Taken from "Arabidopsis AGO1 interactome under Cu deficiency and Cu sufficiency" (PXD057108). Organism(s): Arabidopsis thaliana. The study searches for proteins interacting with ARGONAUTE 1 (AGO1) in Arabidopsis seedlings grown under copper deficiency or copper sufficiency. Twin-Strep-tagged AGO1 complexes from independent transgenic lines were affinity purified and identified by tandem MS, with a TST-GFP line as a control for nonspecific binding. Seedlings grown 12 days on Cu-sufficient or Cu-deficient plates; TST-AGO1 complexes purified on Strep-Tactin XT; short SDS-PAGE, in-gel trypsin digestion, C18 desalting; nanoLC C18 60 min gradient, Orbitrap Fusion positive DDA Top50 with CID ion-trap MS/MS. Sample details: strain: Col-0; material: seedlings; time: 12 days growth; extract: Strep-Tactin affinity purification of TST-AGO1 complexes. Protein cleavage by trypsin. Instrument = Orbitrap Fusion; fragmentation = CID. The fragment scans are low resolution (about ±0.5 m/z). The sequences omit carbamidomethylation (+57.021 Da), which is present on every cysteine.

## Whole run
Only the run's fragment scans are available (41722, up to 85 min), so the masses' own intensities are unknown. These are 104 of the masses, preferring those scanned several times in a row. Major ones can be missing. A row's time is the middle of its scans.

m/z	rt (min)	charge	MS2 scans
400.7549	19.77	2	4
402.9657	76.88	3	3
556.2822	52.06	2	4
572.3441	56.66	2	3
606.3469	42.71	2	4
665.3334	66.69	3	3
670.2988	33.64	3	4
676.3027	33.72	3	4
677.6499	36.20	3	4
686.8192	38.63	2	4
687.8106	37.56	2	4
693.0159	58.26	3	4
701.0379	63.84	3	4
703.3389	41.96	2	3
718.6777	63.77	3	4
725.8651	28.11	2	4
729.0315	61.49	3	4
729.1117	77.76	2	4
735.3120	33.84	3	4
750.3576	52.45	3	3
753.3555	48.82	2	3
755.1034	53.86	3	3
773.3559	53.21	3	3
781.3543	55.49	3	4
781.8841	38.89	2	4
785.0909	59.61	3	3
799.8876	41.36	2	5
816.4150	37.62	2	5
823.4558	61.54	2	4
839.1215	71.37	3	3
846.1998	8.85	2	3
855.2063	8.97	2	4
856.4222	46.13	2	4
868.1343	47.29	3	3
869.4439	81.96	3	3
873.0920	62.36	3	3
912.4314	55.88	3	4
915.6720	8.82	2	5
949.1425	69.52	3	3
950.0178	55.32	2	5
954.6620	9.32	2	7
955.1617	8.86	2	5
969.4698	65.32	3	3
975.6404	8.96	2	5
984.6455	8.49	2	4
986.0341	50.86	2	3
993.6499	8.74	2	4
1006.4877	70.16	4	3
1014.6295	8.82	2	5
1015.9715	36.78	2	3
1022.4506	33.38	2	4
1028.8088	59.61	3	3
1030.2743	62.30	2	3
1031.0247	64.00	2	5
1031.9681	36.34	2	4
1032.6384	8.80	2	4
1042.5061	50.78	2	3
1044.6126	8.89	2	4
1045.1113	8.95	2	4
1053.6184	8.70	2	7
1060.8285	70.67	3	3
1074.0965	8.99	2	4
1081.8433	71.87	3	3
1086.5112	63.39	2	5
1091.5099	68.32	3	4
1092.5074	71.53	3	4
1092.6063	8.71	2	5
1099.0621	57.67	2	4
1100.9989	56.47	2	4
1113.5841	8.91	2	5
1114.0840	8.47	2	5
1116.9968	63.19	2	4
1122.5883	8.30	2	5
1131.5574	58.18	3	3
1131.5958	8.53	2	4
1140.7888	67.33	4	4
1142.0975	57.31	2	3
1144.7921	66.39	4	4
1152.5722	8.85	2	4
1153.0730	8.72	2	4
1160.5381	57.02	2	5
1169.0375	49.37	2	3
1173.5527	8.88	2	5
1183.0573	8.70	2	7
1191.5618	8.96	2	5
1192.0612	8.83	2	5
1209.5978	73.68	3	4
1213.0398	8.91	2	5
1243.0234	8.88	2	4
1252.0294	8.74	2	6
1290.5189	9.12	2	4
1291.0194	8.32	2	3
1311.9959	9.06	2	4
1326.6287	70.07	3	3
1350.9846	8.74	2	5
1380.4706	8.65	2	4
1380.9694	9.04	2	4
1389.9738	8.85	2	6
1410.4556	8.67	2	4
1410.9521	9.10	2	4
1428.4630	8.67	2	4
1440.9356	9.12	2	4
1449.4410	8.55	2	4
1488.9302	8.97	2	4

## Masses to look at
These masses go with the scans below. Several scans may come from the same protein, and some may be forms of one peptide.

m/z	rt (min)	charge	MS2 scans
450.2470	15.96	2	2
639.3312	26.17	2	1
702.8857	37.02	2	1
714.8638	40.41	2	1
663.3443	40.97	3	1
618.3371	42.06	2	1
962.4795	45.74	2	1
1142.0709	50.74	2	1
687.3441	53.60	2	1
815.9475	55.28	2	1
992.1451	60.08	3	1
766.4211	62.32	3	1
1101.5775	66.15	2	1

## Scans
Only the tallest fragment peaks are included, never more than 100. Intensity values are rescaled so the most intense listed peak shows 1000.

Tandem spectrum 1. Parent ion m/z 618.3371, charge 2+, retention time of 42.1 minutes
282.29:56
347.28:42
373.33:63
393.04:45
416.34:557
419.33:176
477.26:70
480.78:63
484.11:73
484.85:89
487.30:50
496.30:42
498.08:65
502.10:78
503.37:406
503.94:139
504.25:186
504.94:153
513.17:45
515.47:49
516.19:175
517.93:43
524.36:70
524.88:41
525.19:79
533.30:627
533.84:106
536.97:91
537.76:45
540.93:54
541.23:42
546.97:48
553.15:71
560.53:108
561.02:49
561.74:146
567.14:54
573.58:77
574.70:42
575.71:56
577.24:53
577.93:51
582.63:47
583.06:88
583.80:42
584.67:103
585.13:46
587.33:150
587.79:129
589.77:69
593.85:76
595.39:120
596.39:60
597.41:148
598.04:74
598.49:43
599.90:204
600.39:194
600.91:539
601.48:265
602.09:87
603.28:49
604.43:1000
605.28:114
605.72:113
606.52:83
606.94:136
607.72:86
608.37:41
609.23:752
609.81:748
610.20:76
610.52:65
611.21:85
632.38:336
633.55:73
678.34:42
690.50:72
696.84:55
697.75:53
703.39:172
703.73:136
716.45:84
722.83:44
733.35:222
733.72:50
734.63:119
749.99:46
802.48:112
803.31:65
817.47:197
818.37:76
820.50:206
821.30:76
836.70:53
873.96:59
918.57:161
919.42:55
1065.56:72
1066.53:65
Proposed peptides:
1. GIFTNVTSPTAK (firm, 99%)
From: Sedoheptulose-1,7-bisphosphatase, chloroplastic (At3g55800, P46283)
Assigned peaks: 604.43 = y6; 609.23 = parent-H2O^2; 533.30 = b5; 416.34 = y4; 503.37 = y5; 632.38 = b6; 733.35 = b7; 820.50 = b8; 817.47 = y8; 419.33 = b4; 703.39 = y7; 918.57 = y9; 605.28 = y6+i; 802.48 = b8-H2O; 716.45 = b7-NH3; 818.37 = y8+i; 633.55 = b6+i; 1065.56 = y10; 803.31 = b8-H2O+i; 919.42 = y9+i

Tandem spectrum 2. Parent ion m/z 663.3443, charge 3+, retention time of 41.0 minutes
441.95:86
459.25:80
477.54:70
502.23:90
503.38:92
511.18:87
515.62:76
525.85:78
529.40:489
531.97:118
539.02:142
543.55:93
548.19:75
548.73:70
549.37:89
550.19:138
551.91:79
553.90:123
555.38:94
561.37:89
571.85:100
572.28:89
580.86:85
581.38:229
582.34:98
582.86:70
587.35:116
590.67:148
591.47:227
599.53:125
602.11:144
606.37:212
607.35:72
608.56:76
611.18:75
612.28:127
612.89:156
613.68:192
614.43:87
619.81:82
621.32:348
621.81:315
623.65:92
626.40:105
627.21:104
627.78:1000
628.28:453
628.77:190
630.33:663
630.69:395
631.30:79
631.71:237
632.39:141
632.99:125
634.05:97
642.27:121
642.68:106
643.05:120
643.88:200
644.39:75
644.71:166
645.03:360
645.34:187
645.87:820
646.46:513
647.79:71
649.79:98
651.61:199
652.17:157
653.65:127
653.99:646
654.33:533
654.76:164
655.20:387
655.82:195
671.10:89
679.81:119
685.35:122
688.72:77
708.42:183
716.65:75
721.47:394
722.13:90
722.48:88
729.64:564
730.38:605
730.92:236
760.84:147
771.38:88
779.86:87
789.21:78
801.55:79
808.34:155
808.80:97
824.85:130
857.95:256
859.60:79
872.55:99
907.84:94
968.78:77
Proposed peptides:
1. CIKGPDDSEGTVVTGVVVR (firm, 99%)
From: Glutathione gamma-glutamylcysteinyltransferase 1 (PCS1, Q9S7Z3)
Assigned peaks: 630.33 = b12^2 or y6; 730.38 = b14^2; 729.64 = y7; 529.40 = y5; 857.95 = y17^2 or b17^2; 602.11 = y12^2; 907.84 = b18^2; 580.86 = b11^2; 459.25 = b4

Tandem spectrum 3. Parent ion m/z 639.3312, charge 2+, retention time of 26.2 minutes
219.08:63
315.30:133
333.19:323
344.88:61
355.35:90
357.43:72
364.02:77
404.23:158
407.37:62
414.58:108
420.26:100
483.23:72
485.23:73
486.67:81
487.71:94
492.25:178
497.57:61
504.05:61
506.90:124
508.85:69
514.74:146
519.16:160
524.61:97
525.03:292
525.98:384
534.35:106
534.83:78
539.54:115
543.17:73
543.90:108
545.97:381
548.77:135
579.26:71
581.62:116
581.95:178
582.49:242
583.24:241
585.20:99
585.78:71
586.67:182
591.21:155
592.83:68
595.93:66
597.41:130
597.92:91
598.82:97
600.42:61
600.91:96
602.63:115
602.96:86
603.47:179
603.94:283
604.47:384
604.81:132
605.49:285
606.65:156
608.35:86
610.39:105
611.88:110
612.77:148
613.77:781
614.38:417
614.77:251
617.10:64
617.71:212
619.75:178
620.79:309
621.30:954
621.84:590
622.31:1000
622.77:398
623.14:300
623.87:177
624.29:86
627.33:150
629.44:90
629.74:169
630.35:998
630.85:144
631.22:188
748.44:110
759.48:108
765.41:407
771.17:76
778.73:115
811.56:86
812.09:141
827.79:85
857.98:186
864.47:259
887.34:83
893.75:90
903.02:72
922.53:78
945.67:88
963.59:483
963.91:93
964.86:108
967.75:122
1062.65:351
Proposed peptides:
1. SKVVVMDADGTR (firm, 99%)
From: hypothetical protein (AT9943_LOCUS14067, A0A7G2ESL0)
Assigned peaks: 630.35 = parent-H2O^2; 963.59 = y9; 765.41 = y7; 1062.65 = y10; 333.19 = y3; 864.47 = y8; 315.30 = b3; 759.48 = b7; 595.93 = y11^2

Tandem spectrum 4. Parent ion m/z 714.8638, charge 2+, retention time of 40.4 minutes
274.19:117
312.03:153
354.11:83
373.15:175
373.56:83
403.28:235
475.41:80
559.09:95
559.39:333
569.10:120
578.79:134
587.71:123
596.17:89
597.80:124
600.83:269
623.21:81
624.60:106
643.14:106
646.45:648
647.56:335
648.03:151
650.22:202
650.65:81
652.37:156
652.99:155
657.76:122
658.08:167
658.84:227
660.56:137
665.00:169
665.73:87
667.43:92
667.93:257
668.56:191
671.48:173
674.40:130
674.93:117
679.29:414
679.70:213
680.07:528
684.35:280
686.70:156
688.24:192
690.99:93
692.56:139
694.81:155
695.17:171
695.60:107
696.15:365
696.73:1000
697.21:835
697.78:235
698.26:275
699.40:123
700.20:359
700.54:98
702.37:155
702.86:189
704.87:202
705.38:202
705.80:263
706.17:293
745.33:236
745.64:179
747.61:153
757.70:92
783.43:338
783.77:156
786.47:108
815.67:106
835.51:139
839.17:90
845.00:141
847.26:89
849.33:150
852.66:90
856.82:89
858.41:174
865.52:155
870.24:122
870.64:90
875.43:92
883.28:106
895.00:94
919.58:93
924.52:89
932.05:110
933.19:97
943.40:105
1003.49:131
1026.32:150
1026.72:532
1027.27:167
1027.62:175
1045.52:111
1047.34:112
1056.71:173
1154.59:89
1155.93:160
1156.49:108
Proposed peptides:
1. LCEPALVSGEPTR (firm, 99%)
From: Beta-galactosidase 1 (BGAL1, Q9SCW1)
Assigned peaks: 646.45 = y6; 1026.72 = y10; 783.43 = b7; 647.56 = y6+i; 559.39 = y5; 706.17 = parent-H2O^2; 684.35 = b6; 745.33 = y7; 403.28 = b3; 373.15 = y3 or y7^2; 858.41 = y8; 1056.71 = b10; 274.19 = b2; 870.64 = b8

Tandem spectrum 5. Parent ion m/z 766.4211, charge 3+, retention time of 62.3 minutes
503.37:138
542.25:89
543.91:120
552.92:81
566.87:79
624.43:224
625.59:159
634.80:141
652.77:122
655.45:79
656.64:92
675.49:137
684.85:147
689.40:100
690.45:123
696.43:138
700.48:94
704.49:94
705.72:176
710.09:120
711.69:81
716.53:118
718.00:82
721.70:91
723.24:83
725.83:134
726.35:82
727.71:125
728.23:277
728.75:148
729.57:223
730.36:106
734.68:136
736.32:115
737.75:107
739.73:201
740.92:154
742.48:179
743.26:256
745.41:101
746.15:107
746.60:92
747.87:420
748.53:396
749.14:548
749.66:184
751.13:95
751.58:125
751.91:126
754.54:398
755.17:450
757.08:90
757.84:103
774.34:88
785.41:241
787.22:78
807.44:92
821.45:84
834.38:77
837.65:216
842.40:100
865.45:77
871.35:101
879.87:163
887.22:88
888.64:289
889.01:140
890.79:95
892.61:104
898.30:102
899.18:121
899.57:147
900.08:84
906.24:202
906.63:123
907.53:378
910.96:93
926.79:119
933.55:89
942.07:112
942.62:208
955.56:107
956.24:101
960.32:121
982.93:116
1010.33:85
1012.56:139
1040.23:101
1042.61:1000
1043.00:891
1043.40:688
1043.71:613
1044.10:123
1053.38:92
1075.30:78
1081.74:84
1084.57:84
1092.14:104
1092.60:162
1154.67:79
Proposed peptides:
1. IVSNSEVIGEICKGWPIPGIK as its M+1 isotope (tentative, 50%)
From: Glycerol kinase (GLPK, Q9M8L4), if the peptide is right
Assigned peaks: 1042.61 = y19^2; 624.43 = y6; 899.57 = b9; 942.07 = y17^2 or b17^2; 1092.14 = y20^2; 842.40 = b8; 834.38 = y15^2

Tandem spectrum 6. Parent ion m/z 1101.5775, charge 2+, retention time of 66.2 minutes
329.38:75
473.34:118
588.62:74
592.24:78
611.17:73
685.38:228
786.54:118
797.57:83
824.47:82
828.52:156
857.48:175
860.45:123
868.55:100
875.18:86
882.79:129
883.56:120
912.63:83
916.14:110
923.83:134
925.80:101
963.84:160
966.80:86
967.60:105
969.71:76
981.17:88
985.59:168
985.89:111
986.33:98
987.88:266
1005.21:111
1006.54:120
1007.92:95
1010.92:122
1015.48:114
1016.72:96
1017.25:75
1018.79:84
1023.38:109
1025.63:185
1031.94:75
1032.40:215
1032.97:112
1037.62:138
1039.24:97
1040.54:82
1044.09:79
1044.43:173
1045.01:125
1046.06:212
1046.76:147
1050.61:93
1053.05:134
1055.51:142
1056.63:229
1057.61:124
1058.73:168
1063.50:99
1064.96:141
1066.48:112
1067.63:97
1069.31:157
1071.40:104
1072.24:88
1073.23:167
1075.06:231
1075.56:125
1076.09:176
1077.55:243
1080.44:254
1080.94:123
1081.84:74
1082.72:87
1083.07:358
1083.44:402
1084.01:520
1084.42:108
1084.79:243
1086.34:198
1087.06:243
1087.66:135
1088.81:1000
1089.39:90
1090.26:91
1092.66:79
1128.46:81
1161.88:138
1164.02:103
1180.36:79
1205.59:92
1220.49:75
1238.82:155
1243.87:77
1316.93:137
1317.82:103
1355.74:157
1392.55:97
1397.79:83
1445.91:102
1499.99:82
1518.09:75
Proposed peptides:
1. EIGQSLEEFLAQATPDKGLR (good, 90%)
From: Sedoheptulose-1,7-bisphosphatase, chloroplastic (At3g55800, P46283)
Assigned peaks: 1056.63 = y10; 685.38 = y6; 857.48 = y8; 985.59 = y9; 1316.93 = y12; 1057.61 = y10+i; 786.54 = y7; 473.34 = y4; 1015.48 = b9-H2O; 1317.82 = y12+i; 1445.91 = y13; 868.55 = b8-H2O; 1092.66 = parent-H2O^2; 588.62 = y5; 611.17 = b6-NH3

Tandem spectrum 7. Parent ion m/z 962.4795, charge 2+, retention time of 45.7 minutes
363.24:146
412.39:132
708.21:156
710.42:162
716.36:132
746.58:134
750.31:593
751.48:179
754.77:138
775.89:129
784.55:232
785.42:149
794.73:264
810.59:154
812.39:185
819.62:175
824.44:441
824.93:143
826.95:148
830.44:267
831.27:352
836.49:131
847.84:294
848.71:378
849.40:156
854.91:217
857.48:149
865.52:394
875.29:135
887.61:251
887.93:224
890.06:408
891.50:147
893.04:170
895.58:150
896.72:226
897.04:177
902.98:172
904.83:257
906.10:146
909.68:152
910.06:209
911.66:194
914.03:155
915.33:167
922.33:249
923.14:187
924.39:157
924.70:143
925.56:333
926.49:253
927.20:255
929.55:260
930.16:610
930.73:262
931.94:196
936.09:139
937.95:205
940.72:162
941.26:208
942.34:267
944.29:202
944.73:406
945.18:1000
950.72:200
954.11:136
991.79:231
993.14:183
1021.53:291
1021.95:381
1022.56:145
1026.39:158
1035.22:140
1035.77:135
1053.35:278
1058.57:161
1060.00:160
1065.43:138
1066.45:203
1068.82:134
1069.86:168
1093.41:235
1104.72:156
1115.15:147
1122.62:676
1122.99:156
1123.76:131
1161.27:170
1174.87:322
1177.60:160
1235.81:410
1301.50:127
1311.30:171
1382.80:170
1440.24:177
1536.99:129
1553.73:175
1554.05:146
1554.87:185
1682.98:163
Proposed peptides:
1. [Acetyl]-AKENGFIGSIDQGTTSTR (firm, 99%)
From: Glycerol kinase (GLPK, Q9M8L4)
Assigned peaks: 1122.62 = y11; 750.31 = y7; 1235.81 = y12; 865.52 = y8; 1174.87 = b11; 929.55 = b9-NH3; 784.55 = b7-H2O; 751.48 = y7+i; 1553.73 = y15; 1382.80 = y13; 1682.98 = y16; 906.10 = y17^2; 363.24 = y3; 1065.43 = y10

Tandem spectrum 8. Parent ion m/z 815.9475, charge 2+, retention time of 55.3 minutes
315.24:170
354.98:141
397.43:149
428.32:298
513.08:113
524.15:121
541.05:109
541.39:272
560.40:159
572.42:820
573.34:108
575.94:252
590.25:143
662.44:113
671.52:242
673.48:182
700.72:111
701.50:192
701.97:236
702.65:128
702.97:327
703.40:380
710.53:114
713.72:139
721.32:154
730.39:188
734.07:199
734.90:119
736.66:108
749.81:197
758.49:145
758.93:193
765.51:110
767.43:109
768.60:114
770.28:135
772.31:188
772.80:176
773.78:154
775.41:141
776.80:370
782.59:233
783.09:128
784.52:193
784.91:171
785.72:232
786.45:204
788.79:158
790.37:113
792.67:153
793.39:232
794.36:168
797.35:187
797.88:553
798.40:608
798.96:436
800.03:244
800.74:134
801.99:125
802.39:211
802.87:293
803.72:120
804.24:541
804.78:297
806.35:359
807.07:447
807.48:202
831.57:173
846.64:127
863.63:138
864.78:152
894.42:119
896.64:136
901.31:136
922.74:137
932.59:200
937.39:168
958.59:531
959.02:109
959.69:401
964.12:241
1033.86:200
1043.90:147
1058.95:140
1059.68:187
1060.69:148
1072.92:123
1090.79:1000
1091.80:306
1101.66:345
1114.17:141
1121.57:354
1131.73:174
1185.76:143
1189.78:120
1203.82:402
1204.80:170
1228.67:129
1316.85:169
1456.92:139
Proposed peptides:
1. IIIGLYGDDVPAGTAR (good, 90%)
2. ANEIIGTTTEELVLK (speculative, 5%)
Assigned peaks for the leading candidate: 572.42 = y6; 958.59 = y10; 807.07 = parent-H2O^2; 1121.57 = y11; 702.97 = y14^2; 671.52 = y7; 786.45 = y8; 730.39 = b7; 1059.68 = b10; 673.48 = b6; 397.43 = b4; 1060.69 = b10+i; 1456.92 = b15; 573.34 = y6+i

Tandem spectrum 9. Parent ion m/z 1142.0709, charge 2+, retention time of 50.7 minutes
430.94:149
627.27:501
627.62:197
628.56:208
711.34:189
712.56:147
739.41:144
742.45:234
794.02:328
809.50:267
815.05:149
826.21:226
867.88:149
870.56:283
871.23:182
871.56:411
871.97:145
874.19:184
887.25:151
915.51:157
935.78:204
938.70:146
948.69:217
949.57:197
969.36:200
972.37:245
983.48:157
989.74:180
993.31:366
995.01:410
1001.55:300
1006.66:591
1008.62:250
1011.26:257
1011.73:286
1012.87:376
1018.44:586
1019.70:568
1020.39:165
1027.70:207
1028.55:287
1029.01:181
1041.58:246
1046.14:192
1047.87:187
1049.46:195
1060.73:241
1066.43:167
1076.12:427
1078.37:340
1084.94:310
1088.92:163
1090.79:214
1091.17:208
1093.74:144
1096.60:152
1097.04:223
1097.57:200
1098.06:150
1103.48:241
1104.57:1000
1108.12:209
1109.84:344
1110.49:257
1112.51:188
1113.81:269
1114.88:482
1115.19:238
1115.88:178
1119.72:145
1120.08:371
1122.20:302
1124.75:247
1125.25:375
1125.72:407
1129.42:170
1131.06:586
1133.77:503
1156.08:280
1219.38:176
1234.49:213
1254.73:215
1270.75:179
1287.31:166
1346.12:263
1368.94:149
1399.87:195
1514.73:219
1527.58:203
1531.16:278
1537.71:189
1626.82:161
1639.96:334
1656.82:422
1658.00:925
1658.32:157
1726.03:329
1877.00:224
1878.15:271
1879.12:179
Proposed peptides:
1. IINSDNVQEAARETDGYFIK (firm, 99%)
From: Glucose-1-phosphate adenylyltransferase small subunit, chloroplastic (APS1, P55228)
Assigned peaks: 627.27 = y5; 1656.82 = b15; 1878.15 = b17+i; 1110.49 = y9-H2O; 972.37 = y8; 742.45 = y6; 1877.00 = b17; 1527.58 = y13; 1399.87 = y12; 871.23 = y15^2; 1029.01 = y18^2; 1270.75 = y11; 1066.43 = b10-H2O; 1626.82 = y14; 739.41 = b7-NH3

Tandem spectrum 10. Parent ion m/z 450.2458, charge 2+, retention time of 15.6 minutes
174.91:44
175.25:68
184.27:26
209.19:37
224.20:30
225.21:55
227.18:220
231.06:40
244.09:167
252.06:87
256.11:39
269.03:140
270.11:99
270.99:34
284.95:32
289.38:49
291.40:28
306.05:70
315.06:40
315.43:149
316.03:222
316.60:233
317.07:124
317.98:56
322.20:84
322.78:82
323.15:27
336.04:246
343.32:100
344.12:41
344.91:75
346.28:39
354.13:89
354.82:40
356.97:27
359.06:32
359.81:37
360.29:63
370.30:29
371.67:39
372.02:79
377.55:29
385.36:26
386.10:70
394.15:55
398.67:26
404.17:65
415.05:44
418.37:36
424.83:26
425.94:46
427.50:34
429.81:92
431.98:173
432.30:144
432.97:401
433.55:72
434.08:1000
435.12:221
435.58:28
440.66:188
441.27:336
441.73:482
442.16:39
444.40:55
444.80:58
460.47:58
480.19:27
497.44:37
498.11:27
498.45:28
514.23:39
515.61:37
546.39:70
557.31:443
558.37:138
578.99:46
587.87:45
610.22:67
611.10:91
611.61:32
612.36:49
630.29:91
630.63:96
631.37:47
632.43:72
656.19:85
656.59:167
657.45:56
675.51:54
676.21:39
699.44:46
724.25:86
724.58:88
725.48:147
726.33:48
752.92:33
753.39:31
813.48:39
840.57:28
Proposed peptides:
1. SRVPGNGGR (good, 95%)
From: At3g15680 (At3g15680, Q9LW11)
Assigned peaks: 441.73 = parent-H2O^2; 557.31 = y6; 227.18 = b2-NH3; 656.59 = y7; 244.09 = b2; 315.43 = a3; 725.48 = b8; 558.37 = y6+i; 343.32 = b3; 175.25 = y1; 657.45 = y7+i; 289.38 = y3; 726.33 = b8+i; 497.44 = b5

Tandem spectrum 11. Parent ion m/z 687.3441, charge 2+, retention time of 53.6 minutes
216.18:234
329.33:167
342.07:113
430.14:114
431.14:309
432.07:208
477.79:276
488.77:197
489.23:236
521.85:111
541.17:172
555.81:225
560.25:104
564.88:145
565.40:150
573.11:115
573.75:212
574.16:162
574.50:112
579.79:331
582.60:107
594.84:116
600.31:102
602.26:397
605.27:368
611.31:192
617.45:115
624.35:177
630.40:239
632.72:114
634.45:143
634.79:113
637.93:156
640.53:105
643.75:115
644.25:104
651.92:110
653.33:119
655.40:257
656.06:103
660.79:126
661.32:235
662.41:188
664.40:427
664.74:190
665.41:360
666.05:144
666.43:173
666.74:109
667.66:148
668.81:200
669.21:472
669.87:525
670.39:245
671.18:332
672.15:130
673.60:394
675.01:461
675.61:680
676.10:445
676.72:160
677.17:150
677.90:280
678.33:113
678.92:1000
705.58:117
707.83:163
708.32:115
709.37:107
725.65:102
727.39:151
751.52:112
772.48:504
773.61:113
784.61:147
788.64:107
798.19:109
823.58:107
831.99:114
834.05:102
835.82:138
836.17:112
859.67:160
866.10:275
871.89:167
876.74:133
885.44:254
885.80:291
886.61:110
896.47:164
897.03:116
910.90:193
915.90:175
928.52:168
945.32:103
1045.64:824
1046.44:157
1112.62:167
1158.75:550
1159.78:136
Proposed peptides:
1. SQICLSFYEVK (firm, 99%)
From: Autophagy-related protein 101 (ATG101, F4K265)
Assigned peaks: 1045.64 = y8; 1158.75 = y9; 772.48 = y6; 602.26 = b5; 579.79 = y9^2; 885.44 = y7; 489.23 = b4; 216.18 = b2; 329.33 = b3; 1159.78 = y9+i; 773.61 = y6+i

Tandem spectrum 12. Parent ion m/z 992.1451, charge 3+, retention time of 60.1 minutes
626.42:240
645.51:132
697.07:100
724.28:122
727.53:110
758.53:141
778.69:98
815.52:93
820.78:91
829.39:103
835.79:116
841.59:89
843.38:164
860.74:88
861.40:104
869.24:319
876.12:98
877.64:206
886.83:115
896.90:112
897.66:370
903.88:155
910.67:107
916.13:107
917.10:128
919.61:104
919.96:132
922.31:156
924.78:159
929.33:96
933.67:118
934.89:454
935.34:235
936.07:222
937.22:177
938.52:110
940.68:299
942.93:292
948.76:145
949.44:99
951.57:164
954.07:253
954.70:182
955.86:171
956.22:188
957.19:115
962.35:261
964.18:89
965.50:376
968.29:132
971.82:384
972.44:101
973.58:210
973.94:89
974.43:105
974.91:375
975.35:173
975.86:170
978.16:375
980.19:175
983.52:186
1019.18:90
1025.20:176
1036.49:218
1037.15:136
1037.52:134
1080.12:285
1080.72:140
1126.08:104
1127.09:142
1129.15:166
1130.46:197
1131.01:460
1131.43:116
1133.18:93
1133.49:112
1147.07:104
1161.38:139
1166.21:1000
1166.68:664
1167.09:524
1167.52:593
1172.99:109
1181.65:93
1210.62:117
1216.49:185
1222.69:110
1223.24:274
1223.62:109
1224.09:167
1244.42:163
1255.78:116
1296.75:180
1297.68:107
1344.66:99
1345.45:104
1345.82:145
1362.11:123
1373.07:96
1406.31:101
Proposed peptides:
1. TAGGPFIATSYDYDAPLDEYGLERQPK (good, 90%)
From: Beta-galactosidase 1 (BGAL1, Q9SCW1)
Assigned peaks: 1166.21 = y20^2; 1131.01 = y19^2; 934.89 = y25^3; 897.66 = y15^2; 1080.12 = y18^2; 1036.49 = y17^2; 758.53 = y13^2; 1222.69 = y21^2; 1344.66 = b13 or y23^2; 1181.65 = b12

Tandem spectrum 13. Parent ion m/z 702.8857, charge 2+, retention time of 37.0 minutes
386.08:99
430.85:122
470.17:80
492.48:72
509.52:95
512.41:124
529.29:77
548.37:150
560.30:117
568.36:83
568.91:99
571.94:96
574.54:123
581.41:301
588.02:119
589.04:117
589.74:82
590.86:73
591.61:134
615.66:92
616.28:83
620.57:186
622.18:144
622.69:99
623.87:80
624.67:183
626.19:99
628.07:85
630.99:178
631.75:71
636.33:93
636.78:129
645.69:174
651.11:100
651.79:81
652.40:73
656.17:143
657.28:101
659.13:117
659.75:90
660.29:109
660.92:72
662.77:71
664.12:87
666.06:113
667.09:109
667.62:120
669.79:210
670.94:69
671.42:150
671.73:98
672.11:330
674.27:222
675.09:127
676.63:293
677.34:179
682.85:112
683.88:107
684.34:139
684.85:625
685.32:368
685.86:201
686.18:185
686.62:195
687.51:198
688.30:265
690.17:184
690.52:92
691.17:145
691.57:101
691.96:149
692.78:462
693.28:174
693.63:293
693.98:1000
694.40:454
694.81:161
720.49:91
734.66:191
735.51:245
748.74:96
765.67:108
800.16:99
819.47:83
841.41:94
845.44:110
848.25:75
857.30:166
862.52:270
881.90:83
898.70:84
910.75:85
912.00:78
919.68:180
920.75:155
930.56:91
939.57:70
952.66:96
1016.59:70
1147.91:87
Proposed peptides:
1. GSLNNGKGEFLLR (firm, 99%)
From: Glycerol kinase (GLPK, Q9M8L4)
Assigned peaks: 693.98 = parent-H2O^2; 862.52 = y7; 734.66 = y6; 919.68 = y8; 677.34 = y5; 548.37 = y4; 671.42 = b7; 1016.59 = y9-NH3

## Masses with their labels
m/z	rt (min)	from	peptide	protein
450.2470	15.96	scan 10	SRVPGNGGR	At3g15680 (Q9LW11)
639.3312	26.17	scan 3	SKVVVMDADGTR	hypothetical protein (A0A7G2ESL0)
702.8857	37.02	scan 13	GSLNNGKGEFLLR	GLPK
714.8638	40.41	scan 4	LCEPALVSGEPTR	BGAL1
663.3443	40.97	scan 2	CIKGPDDSEGTVVTGVVVR	PCS1
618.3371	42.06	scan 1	GIFTNVTSPTAK	At3g55800
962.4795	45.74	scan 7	[Acetyl]-AKENGFIGSIDQGTTSTR	GLPK
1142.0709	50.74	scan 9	IINSDNVQEAARETDGYFIK	APS1
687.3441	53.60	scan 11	SQICLSFYEVK	ATG101
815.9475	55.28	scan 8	IIIGLYGDDVPAGTAR	-
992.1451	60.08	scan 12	TAGGPFIATSYDYDAPLDEYGLERQPK	BGAL1
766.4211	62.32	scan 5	IVSNSEVIGEICKGWPIPGIK as its M+1 isotope (uncertain)	GLPK, if the peptide is right
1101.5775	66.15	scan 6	EIGQSLEEFLAQATPDKGLR	At3g55800

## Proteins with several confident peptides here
- Scans 1 and 6: 2 peptides of Sedoheptulose-1,7-bisphosphatase, chloroplastic (At3g55800, P46283). These scans cover residues 75-94 and 308-319 of its 393 residues.
- Scans 4 and 12: 2 peptides of Beta-galactosidase 1 (BGAL1, Q9SCW1). These scans cover residues 309-335 and 348-360 of its 847 residues.
- Scans 7 and 13: 2 peptides of Glycerol kinase (GLPK, Q9M8L4). These scans cover residues 2-19 and 414-426 of its 522 residues. Scan 5 may belong here too.